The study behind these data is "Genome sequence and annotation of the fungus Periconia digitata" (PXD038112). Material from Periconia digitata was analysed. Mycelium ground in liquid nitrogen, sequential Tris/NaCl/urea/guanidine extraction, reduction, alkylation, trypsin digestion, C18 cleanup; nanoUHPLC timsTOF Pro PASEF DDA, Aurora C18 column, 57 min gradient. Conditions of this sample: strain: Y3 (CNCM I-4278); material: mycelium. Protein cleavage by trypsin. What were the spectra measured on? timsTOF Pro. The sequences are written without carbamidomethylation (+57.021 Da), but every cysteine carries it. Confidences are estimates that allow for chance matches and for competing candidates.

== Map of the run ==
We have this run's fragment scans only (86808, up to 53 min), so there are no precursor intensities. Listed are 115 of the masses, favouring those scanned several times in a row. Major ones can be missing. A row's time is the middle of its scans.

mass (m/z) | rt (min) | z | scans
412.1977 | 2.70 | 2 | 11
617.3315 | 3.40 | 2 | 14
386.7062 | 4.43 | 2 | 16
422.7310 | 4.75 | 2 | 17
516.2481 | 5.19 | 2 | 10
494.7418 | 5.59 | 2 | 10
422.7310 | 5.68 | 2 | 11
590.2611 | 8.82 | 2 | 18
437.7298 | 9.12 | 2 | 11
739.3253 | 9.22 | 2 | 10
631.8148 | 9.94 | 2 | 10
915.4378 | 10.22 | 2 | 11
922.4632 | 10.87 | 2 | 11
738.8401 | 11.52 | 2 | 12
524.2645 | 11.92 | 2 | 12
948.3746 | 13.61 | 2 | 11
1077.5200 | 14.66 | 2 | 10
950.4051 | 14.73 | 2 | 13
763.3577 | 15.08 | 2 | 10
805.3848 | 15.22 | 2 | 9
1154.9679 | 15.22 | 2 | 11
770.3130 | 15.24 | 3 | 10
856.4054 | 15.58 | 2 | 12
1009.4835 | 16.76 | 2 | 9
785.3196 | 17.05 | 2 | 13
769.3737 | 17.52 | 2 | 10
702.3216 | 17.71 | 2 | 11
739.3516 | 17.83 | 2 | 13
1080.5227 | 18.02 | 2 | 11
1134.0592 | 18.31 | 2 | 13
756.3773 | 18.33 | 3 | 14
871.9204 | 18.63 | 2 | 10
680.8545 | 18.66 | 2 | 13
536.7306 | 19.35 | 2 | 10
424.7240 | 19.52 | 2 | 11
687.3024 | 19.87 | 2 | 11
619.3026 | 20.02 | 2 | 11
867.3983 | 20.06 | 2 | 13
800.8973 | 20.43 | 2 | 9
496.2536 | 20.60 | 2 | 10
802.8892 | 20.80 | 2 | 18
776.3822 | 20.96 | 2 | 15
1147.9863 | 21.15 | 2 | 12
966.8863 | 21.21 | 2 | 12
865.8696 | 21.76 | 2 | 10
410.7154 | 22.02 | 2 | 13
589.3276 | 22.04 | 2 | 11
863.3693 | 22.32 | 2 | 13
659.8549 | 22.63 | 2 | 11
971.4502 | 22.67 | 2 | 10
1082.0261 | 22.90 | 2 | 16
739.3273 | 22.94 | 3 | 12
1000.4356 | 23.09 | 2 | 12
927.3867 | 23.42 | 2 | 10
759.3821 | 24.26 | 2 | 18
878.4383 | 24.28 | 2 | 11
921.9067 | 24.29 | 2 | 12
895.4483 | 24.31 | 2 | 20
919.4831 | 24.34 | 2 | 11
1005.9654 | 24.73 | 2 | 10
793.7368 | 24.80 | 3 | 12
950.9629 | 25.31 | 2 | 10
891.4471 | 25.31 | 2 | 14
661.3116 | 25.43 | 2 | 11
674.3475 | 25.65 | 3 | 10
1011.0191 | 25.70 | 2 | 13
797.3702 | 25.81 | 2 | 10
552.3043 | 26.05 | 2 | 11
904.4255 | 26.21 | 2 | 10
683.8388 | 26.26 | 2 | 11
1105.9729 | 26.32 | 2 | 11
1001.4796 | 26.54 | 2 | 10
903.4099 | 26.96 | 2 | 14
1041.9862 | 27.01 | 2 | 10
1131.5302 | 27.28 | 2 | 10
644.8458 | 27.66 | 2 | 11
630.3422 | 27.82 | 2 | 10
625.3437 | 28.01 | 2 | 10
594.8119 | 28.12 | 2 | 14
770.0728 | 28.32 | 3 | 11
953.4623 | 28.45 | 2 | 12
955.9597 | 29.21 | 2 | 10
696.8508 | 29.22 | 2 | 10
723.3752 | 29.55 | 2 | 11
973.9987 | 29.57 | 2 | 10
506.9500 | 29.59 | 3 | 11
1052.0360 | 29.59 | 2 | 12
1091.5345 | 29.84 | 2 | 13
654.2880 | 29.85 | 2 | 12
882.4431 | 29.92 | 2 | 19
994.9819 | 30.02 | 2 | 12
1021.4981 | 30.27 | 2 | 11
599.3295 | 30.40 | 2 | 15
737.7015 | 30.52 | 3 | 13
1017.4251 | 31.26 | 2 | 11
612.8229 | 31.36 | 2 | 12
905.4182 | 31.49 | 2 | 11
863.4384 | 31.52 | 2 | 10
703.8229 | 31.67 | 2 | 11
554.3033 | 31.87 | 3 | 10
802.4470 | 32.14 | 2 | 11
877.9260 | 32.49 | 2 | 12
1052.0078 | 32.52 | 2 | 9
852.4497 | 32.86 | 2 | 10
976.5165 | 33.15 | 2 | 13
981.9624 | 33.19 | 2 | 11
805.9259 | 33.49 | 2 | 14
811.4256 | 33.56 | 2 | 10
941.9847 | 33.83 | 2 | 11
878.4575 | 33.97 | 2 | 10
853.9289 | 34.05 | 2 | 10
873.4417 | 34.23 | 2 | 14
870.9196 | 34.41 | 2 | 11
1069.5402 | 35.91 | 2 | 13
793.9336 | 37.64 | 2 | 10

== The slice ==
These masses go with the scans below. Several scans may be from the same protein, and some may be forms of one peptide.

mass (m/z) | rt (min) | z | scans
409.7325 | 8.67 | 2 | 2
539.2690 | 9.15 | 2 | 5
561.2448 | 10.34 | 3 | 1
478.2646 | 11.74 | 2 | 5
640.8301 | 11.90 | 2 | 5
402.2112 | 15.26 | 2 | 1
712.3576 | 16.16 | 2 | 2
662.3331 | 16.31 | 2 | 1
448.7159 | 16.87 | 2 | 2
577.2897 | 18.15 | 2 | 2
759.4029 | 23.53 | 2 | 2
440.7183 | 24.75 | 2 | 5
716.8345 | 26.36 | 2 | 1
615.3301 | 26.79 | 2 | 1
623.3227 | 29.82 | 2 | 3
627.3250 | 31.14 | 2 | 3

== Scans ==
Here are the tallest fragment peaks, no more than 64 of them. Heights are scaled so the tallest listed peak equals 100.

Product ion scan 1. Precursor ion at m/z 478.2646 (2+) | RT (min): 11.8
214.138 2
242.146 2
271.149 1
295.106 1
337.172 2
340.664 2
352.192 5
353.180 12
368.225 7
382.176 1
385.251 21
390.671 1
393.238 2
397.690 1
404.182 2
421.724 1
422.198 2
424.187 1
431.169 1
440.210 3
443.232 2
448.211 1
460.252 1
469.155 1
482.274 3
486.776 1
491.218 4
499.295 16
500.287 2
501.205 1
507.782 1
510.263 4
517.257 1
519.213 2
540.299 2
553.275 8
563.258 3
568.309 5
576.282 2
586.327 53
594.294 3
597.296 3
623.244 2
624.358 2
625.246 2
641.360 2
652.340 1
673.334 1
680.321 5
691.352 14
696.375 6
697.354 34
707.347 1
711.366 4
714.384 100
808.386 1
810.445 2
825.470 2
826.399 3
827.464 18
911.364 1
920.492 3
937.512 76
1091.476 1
Matches:
1. QLQSNPLR - 0.99
Source protein: Integral membrane protein (PDIGIT_LOCUS3211, A0A9W4U5E6)
Peaks accounted for: 242.146 b2+, 352.192 b3-H2O+, 353.180 b3-NH3+, 368.225 y3-NH3+, 385.251 y3+, 440.210 b4-NH3+, 482.274 y4-NH3+, 499.295 y4+, 553.275 b5-H2O+, 568.309 y5-H2O+, 586.327 y5+, 696.375 y6-H2O+, 697.354 y6-NH3+, 714.384 y6+, 810.445 y7-NH3+, 827.464 y7+

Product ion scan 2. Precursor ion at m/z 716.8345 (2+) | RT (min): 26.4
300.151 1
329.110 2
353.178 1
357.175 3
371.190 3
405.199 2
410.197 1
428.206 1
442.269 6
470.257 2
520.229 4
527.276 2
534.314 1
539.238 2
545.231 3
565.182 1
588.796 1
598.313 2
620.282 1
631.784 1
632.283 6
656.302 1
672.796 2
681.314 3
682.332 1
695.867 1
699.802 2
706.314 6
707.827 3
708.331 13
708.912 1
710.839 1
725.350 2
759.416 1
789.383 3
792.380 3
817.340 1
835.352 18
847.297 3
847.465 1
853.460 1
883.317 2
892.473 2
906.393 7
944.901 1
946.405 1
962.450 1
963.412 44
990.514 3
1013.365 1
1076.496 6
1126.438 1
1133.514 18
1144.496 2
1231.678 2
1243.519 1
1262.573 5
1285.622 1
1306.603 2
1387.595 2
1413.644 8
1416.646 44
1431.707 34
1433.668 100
Matches:
1. AVEGLGAEWDTER - 0.99
Source protein: DNA damage-binding protein 1 (PDIGIT_LOCUS5525, A0A9W4UAK7)
Peaks accounted for: 300.151 b3+, 357.175 b4+, 371.190 internal-LGAE, 405.199 y3+, 470.257 b5+, 520.229 y4+, 527.276 b6+, 598.313 b7+, 631.784 y11++, 672.796 y12-NH3++, 681.314 y12++, 706.314 y5+, 707.827 parent-H2O++, 708.331 parent-NH3++, 817.340 y6-H2O+, 835.352 y6+, 906.393 y7+, 946.405 y8-NH3+, 963.412 y8+, 1076.496 y9+, 1133.514 y10+, 1262.573 y11+

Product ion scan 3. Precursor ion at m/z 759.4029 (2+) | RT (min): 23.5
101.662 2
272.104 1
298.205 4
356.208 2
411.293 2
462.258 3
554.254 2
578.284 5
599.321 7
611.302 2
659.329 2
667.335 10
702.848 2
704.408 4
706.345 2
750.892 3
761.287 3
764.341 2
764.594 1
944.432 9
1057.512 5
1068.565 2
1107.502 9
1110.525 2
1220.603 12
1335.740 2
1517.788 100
Matches:
1. LALLYEDTHSTVR - 0.99
Source protein: DNA damage-binding protein 1 (PDIGIT_LOCUS5525, A0A9W4UAK7)
Peaks accounted for: 298.205 b3+, 411.293 b4+, 462.258 y4+, 554.254 y9++, 599.321 y5+, 667.335 y11++, 702.848 y12++, 750.892 parent-NH3++, 944.432 y8+, 1107.502 y9+, 1220.603 y10+, 1517.788 parent+

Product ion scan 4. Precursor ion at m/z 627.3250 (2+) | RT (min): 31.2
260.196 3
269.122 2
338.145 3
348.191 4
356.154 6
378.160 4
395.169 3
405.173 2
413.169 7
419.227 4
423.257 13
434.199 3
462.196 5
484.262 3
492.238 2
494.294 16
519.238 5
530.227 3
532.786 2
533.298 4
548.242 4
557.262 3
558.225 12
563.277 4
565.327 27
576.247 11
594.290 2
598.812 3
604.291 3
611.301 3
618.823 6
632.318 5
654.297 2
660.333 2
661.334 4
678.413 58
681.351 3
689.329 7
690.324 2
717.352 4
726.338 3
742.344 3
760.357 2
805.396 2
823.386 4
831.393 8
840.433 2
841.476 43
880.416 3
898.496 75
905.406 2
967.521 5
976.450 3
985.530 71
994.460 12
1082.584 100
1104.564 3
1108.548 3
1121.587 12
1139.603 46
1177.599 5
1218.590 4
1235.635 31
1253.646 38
Matches:
1. GGGPSGYLAAYLK - 0.99
Source protein: Integral membrane protein (PDIGIT_LOCUS3211, A0A9W4U5E6)
Peaks accounted for: 260.196 y2+, 269.122 b4+, 338.145 b5-H2O+, 348.191 internal-YLA, 356.154 b5+, 395.169 b6-H2O+, 405.173 internal-PSGY, 419.227 internal-YLAA, 423.257 y3+, 484.262 y9-H2O++, 494.294 y4+, 532.786 y10-H2O++, 558.225 b7-H2O+, 565.327 y5+, 598.812 y12++, 678.413 y6+, 742.344 b9-H2O+, 760.357 b9+, 831.393 b10+, 841.476 y7+, 898.496 y8+, 967.521 y9-H2O+, 976.450 b11-H2O+, 985.530 y9+, 994.460 b11+, 1082.584 y10+, 1121.587 y11-H2O+, 1139.603 y11+, 1253.646 parent+

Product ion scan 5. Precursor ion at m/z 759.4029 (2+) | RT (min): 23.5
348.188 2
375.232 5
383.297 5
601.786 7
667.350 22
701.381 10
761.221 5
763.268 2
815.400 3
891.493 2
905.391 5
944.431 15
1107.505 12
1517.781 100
The same precursor as scan 3 and at about the same time. Shared peaks include scan 3's y8+, y9+ and y11++.
Matches:
1. LALLYEDTHSTVR - 0.90
Source protein: DNA damage-binding protein 1 (PDIGIT_LOCUS5525, A0A9W4UAK7)
Peaks accounted for: 375.232 y3+, 601.786 y10-H2O++, 667.350 y11++, 815.400 y7+, 944.431 y8+, 1107.505 y9+

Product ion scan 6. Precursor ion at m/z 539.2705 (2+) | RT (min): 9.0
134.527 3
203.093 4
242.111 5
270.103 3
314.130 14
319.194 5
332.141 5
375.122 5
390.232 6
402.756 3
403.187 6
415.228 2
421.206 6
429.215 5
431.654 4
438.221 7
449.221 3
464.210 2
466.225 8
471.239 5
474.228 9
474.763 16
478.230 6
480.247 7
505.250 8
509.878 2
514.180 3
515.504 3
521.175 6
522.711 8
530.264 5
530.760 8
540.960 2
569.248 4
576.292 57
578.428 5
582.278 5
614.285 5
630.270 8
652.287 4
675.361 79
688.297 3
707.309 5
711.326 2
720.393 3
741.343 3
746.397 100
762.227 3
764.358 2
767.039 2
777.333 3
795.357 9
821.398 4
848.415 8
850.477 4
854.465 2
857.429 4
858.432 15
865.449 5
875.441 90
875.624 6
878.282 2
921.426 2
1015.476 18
Matches:
1. TTEAVADAATK - 0.99
Source protein: Integral membrane protein (PDIGIT_LOCUS3211, A0A9W4U5E6)
Peaks accounted for: 314.130 b3-H2O+, 319.194 y3+, 332.141 b3+, 390.232 y4+, 429.215 y9-H2O++, 438.221 y9++, 505.250 y5+, 530.264 parent-H2O++, 530.760 parent-NH3++, 576.292 y6+, 675.361 y7+, 688.297 b7+, 741.343 b8-H2O+, 746.397 y8+, 857.429 y9-H2O+, 875.441 y9+

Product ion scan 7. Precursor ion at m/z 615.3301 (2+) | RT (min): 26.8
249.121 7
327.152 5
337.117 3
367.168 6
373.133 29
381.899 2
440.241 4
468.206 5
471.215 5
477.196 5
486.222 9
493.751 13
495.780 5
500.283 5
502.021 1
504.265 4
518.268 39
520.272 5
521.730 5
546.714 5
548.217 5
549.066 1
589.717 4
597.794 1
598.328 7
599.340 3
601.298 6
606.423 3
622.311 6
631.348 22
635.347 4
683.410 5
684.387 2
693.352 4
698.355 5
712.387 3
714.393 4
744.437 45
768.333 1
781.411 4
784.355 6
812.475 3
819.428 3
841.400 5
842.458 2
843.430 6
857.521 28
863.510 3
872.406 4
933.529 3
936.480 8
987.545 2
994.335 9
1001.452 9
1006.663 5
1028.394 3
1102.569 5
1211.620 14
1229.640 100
Matches:
1. GGEEILLSHFK - 0.99
Source protein: DNA damage-binding protein 1 (PDIGIT_LOCUS5525, A0A9W4UAK7)
Peaks accounted for: 373.133 b4+, 468.206 b5-H2O+, 486.222 b5+, 518.268 y4+, 631.348 y5+, 684.387 a7+, 712.387 b7+, 744.437 y6+, 781.411 b8-H2O+, 857.521 y7+, 936.480 b9+, 1229.640 parent+

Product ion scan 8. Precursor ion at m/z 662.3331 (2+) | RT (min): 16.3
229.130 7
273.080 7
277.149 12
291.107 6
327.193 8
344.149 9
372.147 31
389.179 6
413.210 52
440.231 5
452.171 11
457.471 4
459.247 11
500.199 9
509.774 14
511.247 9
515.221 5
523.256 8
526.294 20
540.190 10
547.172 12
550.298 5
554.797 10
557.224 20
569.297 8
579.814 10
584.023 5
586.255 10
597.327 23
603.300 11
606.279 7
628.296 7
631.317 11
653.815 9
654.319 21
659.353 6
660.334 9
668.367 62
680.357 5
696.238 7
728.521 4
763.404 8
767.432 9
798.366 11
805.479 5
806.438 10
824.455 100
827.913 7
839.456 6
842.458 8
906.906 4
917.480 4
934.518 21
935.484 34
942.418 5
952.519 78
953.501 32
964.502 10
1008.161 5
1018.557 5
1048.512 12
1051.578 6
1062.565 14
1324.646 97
Matches:
1. [+43.0058]-DNVQGVAAIHEK - 0.85
Source protein: Nuclear transport factor 2 domain-containing protein (PDIGIT_LOCUS13539, A0A9W4UU28)
Peaks accounted for: 273.080 b2+, 344.149 a3+, 372.147 b3+, 413.210 y3+, 526.294 y4+, 557.224 b5+, 597.327 y5+, 653.815 parent-NH3++, 668.367 y6+, 767.432 y7+, 798.366 b8+, 806.438 y8-H2O+, 824.455 y8+, 935.484 y9-NH3+, 952.519 y9+, 1048.512 b10+, 1051.578 y10+

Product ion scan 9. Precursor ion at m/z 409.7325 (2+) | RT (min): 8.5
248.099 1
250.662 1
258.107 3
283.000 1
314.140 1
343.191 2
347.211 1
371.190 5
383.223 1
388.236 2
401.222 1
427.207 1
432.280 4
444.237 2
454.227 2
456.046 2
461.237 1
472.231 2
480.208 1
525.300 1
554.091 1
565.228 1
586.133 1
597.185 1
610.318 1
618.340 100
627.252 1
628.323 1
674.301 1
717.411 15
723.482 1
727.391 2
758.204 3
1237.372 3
Matches:
1. TVGEAITK - 0.85
Source protein: Integral membrane protein (PDIGIT_LOCUS3211, A0A9W4U5E6)
Peaks accounted for: 258.107 internal-GEA, 371.190 internal-GEAI, 401.222 parent-NH3++, 432.280 y4+, 618.340 y6+, 717.411 y7+

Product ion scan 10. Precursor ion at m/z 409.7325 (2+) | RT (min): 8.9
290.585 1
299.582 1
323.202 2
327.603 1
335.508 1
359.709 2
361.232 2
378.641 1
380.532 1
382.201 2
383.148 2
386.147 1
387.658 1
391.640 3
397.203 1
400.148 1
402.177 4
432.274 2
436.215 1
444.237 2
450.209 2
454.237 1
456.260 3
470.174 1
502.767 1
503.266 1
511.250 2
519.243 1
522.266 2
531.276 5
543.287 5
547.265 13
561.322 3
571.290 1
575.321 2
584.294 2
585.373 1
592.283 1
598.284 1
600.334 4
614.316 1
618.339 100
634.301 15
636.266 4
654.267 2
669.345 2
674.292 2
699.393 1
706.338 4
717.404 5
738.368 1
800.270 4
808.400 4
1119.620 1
The same precursor as scan 9 and at about the same time. Shared peaks include scan 9's y4+, y6+ and y7+.
Matches:
1. TVGEAITK - 0.95
Source protein: Integral membrane protein (PDIGIT_LOCUS3211, A0A9W4U5E6)
Peaks accounted for: 432.274 y4+, 561.322 y5+, 600.334 y6-H2O+, 618.339 y6+, 699.393 y7-H2O+, 717.404 y7+

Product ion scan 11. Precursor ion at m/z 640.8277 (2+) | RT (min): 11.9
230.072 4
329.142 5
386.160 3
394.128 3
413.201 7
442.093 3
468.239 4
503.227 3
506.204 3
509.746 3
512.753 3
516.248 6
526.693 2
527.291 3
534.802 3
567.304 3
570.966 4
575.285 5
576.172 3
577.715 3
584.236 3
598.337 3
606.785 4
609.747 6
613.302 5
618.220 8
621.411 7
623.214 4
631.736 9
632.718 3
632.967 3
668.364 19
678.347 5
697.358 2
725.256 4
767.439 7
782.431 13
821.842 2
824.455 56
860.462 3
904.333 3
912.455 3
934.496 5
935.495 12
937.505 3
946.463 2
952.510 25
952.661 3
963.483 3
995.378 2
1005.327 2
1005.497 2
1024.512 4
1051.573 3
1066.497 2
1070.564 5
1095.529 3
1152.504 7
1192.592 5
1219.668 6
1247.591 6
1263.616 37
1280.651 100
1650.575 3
Against scan 8, the neutral mass is about 43.01 Da lighter. The peaks in common include that scan's y6+, y7+, y8+, y9+ and y10+. Moved by the same mass: that scan's b2+ to 230.072, b3+ to 329.142, b10+ to 1005.497.
Matches:
1. DNVQGVAAIHEK - 0.99
Source protein: Nuclear transport factor 2 domain-containing protein (PDIGIT_LOCUS13539, A0A9W4UU28)
Peaks accounted for: 230.072 b2+, 329.142 b3+, 468.239 y9-NH3++, 668.364 y6+, 767.439 y7+, 824.455 y8+, 934.496 y9-H2O+, 935.495 y9-NH3+, 952.510 y9+, 1005.497 b10+, 1051.573 y10+, 1280.651 parent+

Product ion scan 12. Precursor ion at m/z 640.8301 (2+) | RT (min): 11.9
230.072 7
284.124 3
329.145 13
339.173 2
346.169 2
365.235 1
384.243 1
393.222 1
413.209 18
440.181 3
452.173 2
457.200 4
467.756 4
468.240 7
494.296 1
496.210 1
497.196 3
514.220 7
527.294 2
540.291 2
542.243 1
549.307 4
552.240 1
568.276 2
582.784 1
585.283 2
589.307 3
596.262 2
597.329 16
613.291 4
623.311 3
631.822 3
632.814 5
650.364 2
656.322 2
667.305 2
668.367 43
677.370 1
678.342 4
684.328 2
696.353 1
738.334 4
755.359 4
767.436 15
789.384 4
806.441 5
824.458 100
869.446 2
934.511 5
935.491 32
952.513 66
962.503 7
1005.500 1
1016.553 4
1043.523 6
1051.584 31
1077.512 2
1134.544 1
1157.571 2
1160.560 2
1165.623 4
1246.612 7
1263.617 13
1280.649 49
The same precursor as scan 11 and at about the same time. Recurring here: that scan's b2+, b3+, b10+, y6+, y7+, y8+, y9+ and y10+.
Matches:
1. DNVQGVAAIHEK - 0.99
Source protein: Nuclear transport factor 2 domain-containing protein (PDIGIT_LOCUS13539, A0A9W4UU28)
Peaks accounted for: 230.072 b2+, 329.145 b3+, 393.222 internal-AAIH, 413.209 y3+, 440.181 b4-NH3+, 457.200 b4+, 467.756 y9-H2O++, 468.240 y9-NH3++, 496.210 b5-H2O+, 497.196 b5-NH3+, 514.220 b5+, 596.262 b6-NH3+, 597.329 y5+, 613.291 b6+, 631.822 parent-H2O++, 650.364 y6-H2O+, 667.305 b7-NH3+, 668.367 y6+, 684.328 b7+, 738.334 b8-NH3+, 755.359 b8+, 767.436 y7+, 806.441 y8-H2O+, 824.458 y8+, 934.511 y9-H2O+, 935.491 y9-NH3+, 952.513 y9+, 1005.500 b10+, 1051.584 y10+, 1134.544 b11+, 1165.623 y11+, 1280.649 parent+

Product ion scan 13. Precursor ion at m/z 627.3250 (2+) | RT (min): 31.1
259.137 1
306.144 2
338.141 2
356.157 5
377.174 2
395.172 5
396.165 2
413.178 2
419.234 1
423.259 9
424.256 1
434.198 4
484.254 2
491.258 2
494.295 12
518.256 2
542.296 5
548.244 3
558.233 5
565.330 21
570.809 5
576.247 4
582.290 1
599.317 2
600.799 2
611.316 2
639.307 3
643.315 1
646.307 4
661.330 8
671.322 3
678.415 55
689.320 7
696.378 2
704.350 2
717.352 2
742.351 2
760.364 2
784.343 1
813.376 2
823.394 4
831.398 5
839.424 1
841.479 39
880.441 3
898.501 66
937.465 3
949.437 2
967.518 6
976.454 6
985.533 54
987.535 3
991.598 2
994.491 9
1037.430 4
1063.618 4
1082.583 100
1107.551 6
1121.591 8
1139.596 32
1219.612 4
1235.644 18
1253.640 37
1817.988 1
The same precursor as scan 4 and at about the same time. Recurring here: that scan's y4+, y5+, y6+, y7+, y8+, y9+, y10+ and y11+.
Matches:
1. GGGPSGYLAAYLK - 0.99
Source protein: Integral membrane protein (PDIGIT_LOCUS3211, A0A9W4U5E6)
Peaks accounted for: 306.144 internal-AAY, 338.141 b5-H2O+, 356.157 b5+, 395.172 b6-H2O+, 413.178 b6+, 423.259 y3+, 494.295 y4+, 518.256 internal-PSGYL, 548.244 a7+, 558.233 b7-H2O+, 565.330 y5+, 576.247 b7+, 661.330 a8+, 671.322 b8-H2O+, 678.415 y6+, 689.320 b8+, 742.351 b9-H2O+, 760.364 b9+, 813.376 b10-H2O+, 831.398 b10+, 841.479 y7+, 898.501 y8+, 967.518 y9-H2O+, 976.454 b11-H2O+, 985.533 y9+, 1082.583 y10+, 1107.551 b12+, 1121.591 y11-H2O+, 1139.596 y11+

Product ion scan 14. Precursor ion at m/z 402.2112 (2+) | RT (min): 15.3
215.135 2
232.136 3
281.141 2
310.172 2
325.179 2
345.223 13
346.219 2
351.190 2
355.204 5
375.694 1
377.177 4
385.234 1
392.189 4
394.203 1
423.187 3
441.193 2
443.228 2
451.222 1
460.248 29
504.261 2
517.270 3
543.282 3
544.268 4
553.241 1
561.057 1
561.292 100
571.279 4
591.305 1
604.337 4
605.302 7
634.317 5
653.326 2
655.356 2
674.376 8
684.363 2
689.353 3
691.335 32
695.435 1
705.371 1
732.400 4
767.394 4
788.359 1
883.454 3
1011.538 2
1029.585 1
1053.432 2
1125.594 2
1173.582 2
Matches:
1. ELTDLGR - 0.99
Source protein: Ubiquitin-conjugating enzyme E2-16 kDa (PDIGIT_LOCUS8015, A0A9W4XRK4)
Peaks accounted for: 215.135 a2+, 232.136 y2+, 345.223 y3+, 441.193 b4-H2O+, 443.228 y4-NH3+, 460.248 y4+, 543.282 y5-H2O+, 544.268 y5-NH3+, 561.292 y5+, 674.376 y6+

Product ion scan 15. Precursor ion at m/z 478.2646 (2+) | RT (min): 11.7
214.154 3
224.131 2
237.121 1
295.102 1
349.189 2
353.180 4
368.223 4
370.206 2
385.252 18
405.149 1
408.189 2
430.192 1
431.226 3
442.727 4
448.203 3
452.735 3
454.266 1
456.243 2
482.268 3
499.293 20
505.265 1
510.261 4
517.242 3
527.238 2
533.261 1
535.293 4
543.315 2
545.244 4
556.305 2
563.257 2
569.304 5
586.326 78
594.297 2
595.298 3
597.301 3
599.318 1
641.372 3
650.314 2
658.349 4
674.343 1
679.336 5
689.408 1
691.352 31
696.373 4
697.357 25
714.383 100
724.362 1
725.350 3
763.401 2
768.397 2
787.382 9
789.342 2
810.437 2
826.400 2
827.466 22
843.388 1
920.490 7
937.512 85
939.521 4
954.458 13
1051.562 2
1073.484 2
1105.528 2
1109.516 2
The same precursor as scan 1 and at about the same time. Recurring here: scan 1's y3+, y4+, y5+, y6+ and y7+.
Matches:
1. QLQSNPLR - 0.99
Source protein: Integral membrane protein (PDIGIT_LOCUS3211, A0A9W4U5E6)
Peaks accounted for: 214.154 a2+, 353.180 b3-NH3+, 368.223 y3-NH3+, 370.206 b3+, 385.252 y3+, 482.268 y4-NH3+, 499.293 y4+, 569.304 y5-NH3+, 586.326 y5+, 650.314 b6-H2O+, 696.373 y6-H2O+, 697.357 y6-NH3+, 714.383 y6+, 763.401 b7-H2O+, 810.437 y7-NH3+, 827.466 y7+

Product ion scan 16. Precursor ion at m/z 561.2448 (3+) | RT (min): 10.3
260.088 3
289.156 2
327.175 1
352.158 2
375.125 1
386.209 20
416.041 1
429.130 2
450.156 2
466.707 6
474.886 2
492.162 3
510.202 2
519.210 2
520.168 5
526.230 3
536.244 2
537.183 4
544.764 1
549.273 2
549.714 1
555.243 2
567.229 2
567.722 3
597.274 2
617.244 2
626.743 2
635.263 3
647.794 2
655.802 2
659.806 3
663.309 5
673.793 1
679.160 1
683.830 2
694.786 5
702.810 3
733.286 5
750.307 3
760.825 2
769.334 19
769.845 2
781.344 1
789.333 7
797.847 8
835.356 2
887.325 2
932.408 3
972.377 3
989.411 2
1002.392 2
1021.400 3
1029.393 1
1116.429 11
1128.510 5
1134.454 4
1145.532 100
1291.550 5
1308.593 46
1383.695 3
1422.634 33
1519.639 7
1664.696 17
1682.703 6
Matches:
1. SGDNYGRPGDNYPGGR - 0.99
Source protein: Integral membrane protein (PDIGIT_LOCUS3211, A0A9W4U5E6)
Peaks accounted for: 260.088 b3+, 289.156 y3+, 386.209 y4+, 450.156 internal-GDNY, 466.707 y9++, 474.886 y13+++, 510.202 b10++, 520.168 b5-NH3+, 536.244 y10-NH3++, 537.183 b5+, 544.764 y10++, 549.273 y5+, 555.243 parent-H2O+++, 567.229 b11++, 663.309 y6+, 702.810 y13-H2O++, 733.286 b7-NH3+, 750.307 b7+, 760.825 y14-NH3++, 769.334 y14++, 789.333 y15-NH3++, 797.847 y15++, 835.356 y8+, 932.408 y9+, 1002.392 b10-NH3+, 1116.429 b11-NH3+, 1128.510 y11-NH3+, 1145.532 y11+, 1291.550 y12-NH3+, 1308.593 y12+, 1422.634 y13+, 1519.639 y14-H2O+

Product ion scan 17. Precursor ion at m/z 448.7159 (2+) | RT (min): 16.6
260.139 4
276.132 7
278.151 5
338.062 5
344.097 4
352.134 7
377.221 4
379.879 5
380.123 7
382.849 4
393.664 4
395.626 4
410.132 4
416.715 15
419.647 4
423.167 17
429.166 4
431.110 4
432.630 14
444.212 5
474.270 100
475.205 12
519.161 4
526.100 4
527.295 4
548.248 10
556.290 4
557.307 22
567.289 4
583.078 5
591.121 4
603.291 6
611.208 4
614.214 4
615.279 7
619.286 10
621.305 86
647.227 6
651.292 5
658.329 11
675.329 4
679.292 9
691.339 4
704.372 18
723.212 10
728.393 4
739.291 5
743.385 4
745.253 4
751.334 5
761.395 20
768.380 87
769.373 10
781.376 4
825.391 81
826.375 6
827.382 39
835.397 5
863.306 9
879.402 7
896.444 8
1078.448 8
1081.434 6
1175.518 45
Matches:
1. AGFM[+15.9949]PVMK - 0.99
Source protein: Integral membrane protein (PDIGIT_LOCUS3211, A0A9W4U5E6)
Peaks accounted for: 260.139 y2-H2O+, 276.132 b3+, 278.151 y2+, 377.221 y3+, 423.167 b4+, 474.270 y4+, 557.307 y5-CH4SO+, 619.286 b6+, 621.305 y5+, 704.372 y6-CH4SO+, 761.395 y7-CH4SO+, 768.380 y6+, 825.391 y7+

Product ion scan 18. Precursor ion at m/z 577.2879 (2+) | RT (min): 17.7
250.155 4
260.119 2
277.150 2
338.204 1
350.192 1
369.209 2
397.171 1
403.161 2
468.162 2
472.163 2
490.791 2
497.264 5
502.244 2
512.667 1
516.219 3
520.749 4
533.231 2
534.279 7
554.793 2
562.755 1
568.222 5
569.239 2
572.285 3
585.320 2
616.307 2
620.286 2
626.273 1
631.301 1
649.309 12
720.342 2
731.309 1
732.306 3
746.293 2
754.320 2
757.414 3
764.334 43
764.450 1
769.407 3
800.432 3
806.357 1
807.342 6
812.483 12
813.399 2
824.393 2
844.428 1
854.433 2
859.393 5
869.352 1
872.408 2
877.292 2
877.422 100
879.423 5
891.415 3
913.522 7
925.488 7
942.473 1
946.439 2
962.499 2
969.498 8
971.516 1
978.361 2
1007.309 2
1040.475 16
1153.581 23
Matches:
1. LYLDDATQSK - 0.99
Source protein: DNA damage-binding protein 1 (PDIGIT_LOCUS5525, A0A9W4UAK7)
Peaks accounted for: 277.150 b2+, 520.749 y9++, 534.279 y5+, 620.286 b5+, 631.301 y6-H2O+, 649.309 y6+, 764.334 y7+, 859.393 y8-H2O+, 877.422 y8+, 1040.475 y9+

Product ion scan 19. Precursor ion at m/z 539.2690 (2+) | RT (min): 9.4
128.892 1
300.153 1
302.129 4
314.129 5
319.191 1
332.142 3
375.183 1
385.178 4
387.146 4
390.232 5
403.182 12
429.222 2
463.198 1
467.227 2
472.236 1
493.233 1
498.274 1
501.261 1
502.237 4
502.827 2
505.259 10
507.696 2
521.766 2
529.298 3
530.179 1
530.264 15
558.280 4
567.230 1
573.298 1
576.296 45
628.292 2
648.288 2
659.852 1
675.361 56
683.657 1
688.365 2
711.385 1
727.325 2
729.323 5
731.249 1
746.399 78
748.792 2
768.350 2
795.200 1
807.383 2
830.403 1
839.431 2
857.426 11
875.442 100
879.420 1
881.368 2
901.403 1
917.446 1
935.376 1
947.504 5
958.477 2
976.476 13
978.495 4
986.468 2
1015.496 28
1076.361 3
Same precursor as scan 6 and at about the same time. Recurring here: scan 6's b3+, y3+, y4+, y5+, y6+, y7+, y8+ and y9+.
Matches:
1. TTEAVADAATK - 0.99
Source protein: Integral membrane protein (PDIGIT_LOCUS3211, A0A9W4U5E6)
Peaks accounted for: 300.153 internal-EAV, 314.129 b3-H2O+, 319.191 y3+, 332.142 b3+, 375.183 a4+, 385.178 b4-H2O+, 390.232 y4+, 403.182 b4+, 429.222 y9-H2O++, 505.259 y5+, 530.264 parent-H2O++, 558.280 y6-H2O+, 573.298 b6+, 576.296 y6+, 675.361 y7+, 746.399 y8+, 830.403 b9+, 857.426 y9-H2O+, 875.442 y9+, 958.477 y10-H2O+, 976.476 y10+

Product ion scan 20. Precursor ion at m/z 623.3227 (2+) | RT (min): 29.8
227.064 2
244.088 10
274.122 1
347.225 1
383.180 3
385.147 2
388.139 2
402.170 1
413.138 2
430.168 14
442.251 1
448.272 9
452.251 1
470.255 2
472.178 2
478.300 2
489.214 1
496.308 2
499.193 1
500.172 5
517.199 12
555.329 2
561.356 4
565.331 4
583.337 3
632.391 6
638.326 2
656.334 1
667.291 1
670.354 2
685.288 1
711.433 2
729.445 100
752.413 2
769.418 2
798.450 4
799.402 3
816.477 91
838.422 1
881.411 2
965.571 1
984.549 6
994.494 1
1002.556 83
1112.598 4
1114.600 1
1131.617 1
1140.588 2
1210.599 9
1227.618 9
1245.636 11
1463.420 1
Matches:
1. DQWSPALTISK - 0.99
Source protein: Ubiquitin-conjugating enzyme E2-16 kDa (PDIGIT_LOCUS8015, A0A9W4XRK4)
Peaks accounted for: 227.064 b2-NH3+, 244.088 b2+, 347.225 y3+, 402.170 a3+, 413.138 b3-NH3+, 430.168 b3+, 448.272 y4+, 496.308 internal-PALTI, 499.193 b4-H2O+, 500.172 b4-NH3+, 517.199 b4+, 561.356 y5+, 583.337 internal-PALTIS, 632.391 y6+, 685.288 b6+, 711.433 y7-H2O+, 729.445 y7+, 816.477 y8+, 881.411 b8-H2O+, 984.549 y9-H2O+, 994.494 b9-H2O+, 1002.556 y9+, 1112.598 y10-H2O+, 1245.636 parent+

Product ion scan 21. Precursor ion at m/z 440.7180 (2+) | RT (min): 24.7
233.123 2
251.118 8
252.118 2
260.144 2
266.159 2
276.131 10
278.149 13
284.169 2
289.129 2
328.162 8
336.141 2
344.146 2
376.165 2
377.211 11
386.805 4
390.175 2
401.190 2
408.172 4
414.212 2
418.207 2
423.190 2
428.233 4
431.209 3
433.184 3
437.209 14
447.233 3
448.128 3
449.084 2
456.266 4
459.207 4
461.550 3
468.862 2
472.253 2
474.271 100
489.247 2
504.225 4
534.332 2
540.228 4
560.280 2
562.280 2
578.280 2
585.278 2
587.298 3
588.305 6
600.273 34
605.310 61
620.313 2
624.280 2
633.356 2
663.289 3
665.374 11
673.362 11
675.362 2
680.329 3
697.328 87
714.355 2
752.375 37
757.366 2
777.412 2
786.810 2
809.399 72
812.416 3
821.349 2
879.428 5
Compared with scan 17, the neutral mass is about 16.00 Da lighter. Shared peaks include scan 17's b3+, y2+ and y4+. Moved by the same mass: that scan's y5+ to 605.310, y6+ to 752.375, y7+ to 809.399.
Matches:
1. AGFMPVMK - 0.99
Source protein: Integral membrane protein (PDIGIT_LOCUS3211, A0A9W4U5E6)
Peaks accounted for: 276.131 b3+, 278.149 y2+, 376.165 internal-FMP, 433.184 internal-GFMP, 459.207 internal-MPVM, 474.271 y4+, 504.225 b5+, 585.278 b6-H2O+, 605.310 y5+, 752.375 y6+, 809.399 y7+

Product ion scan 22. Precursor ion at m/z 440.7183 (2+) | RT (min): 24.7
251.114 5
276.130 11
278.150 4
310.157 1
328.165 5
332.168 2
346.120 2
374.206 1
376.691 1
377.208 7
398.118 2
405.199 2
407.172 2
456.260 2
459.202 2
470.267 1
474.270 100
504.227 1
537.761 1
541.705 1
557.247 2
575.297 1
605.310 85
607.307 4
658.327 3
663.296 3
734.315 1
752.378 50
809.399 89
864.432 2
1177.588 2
The same precursor as scan 21 and at about the same time. Recurring here: that scan's b3+, b5+, y2+, y4+, y5+, y6+ and y7+.
Matches:
1. AGFMPVMK - 0.99
Source protein: Integral membrane protein (PDIGIT_LOCUS3211, A0A9W4U5E6)
Peaks accounted for: 276.130 b3+, 278.150 y2+, 328.165 internal-MPV, 376.691 y6++, 405.199 y7++, 407.172 b4+, 456.260 y4-H2O+, 459.202 internal-MPVM, 474.270 y4+, 504.227 b5+, 605.310 y5+, 752.378 y6+, 809.399 y7+

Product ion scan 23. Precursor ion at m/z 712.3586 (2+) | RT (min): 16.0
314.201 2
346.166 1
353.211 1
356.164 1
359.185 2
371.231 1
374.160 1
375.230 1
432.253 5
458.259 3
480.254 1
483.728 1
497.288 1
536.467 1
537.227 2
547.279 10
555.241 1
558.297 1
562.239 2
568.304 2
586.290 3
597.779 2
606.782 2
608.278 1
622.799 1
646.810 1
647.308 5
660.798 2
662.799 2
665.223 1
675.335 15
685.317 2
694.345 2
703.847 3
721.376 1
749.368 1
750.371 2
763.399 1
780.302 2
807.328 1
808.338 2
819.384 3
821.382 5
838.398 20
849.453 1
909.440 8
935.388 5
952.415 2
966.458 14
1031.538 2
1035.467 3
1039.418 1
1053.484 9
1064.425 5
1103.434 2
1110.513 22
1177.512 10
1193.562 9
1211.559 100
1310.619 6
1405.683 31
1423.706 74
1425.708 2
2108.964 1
Matches:
1. IVTGSGAYQDGSLR - 0.99
Source protein: DNA damage-binding protein 1 (PDIGIT_LOCUS5525, A0A9W4UAK7)
Peaks accounted for: 314.201 b3+, 353.211 b4-H2O+, 371.231 b4+, 375.230 y3+, 432.253 y4+, 458.259 b5+, 483.728 y9++, 547.279 y5+, 568.304 b7-H2O+, 597.779 y12-NH3++, 646.810 y13-H2O++, 647.308 y13-NH3++, 675.335 y6+, 703.847 parent-NH3++, 749.368 b8+, 821.382 y7-NH3+, 838.398 y7+, 909.440 y8+, 966.458 y9+, 1035.467 y10-H2O+, 1053.484 y10+, 1110.513 y11+, 1193.562 y12-H2O+, 1211.559 y12+, 1310.619 y13+, 1423.706 parent+

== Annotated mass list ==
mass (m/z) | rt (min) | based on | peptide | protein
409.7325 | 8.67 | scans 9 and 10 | TVGEAITK | Integral membrane protein (A0A9W4U5E6)
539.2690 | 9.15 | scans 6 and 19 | TTEAVADAATK | Integral membrane protein (A0A9W4U5E6)
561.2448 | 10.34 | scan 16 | SGDNYGRPGDNYPGGR | Integral membrane protein (A0A9W4U5E6)
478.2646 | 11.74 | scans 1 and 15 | QLQSNPLR | Integral membrane protein (A0A9W4U5E6)
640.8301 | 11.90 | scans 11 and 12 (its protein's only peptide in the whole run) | DNVQGVAAIHEK | Nuclear transport factor 2 domain-containing protein (A0A9W4UU28) (rests on one peptide)
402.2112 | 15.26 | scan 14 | ELTDLGR | Ubiquitin-conjugating enzyme E2-16 kDa (A0A9W4XRK4)
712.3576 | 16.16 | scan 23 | IVTGSGAYQDGSLR | DNA damage-binding protein 1 (A0A9W4UAK7)
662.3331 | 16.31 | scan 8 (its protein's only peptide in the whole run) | [+43.0058]-DNVQGVAAIHEK | Nuclear transport factor 2 domain-containing protein (A0A9W4UU28) (rests on one peptide)
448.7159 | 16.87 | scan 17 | AGFM[+15.9949]PVMK | Integral membrane protein (A0A9W4U5E6)
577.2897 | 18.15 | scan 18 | LYLDDATQSK | DNA damage-binding protein 1 (A0A9W4UAK7)
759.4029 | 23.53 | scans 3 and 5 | LALLYEDTHSTVR | DNA damage-binding protein 1 (A0A9W4UAK7)
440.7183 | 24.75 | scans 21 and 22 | AGFMPVMK | Integral membrane protein (A0A9W4U5E6)
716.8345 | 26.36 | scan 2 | AVEGLGAEWDTER | DNA damage-binding protein 1 (A0A9W4UAK7)
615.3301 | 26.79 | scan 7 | GGEEILLSHFK | DNA damage-binding protein 1 (A0A9W4UAK7)
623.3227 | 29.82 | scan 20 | DQWSPALTISK | Ubiquitin-conjugating enzyme E2-16 kDa (A0A9W4XRK4)
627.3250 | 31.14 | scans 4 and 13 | GGGPSGYLAAYLK | Integral membrane protein (A0A9W4U5E6)

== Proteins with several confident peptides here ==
- Scans 1, 4, 6, 9, 10, 13, 15, 16, 17, 19, 21 and 22: 6 peptides of Integral membrane protein (PDIGIT_LOCUS3211, A0A9W4U5E6). These scans cover residues 12-22, 30-58, 169-176 and 244-259 of its 283 residues.
- Scans 2, 3, 5, 7, 18 and 23: 5 peptides of DNA damage-binding protein 1 (PDIGIT_LOCUS5525, A0A9W4UAK7). These scans cover residues 236-248, 436-449, 808-818 and 1133-1155 of its 1167 residues.
- Scans 14 and 20: 2 peptides of Ubiquitin-conjugating enzyme E2-16 kDa (PDIGIT_LOCUS8015, A0A9W4XRK4). These scans cover residues 122-128 and 204-214 of its 260 residues.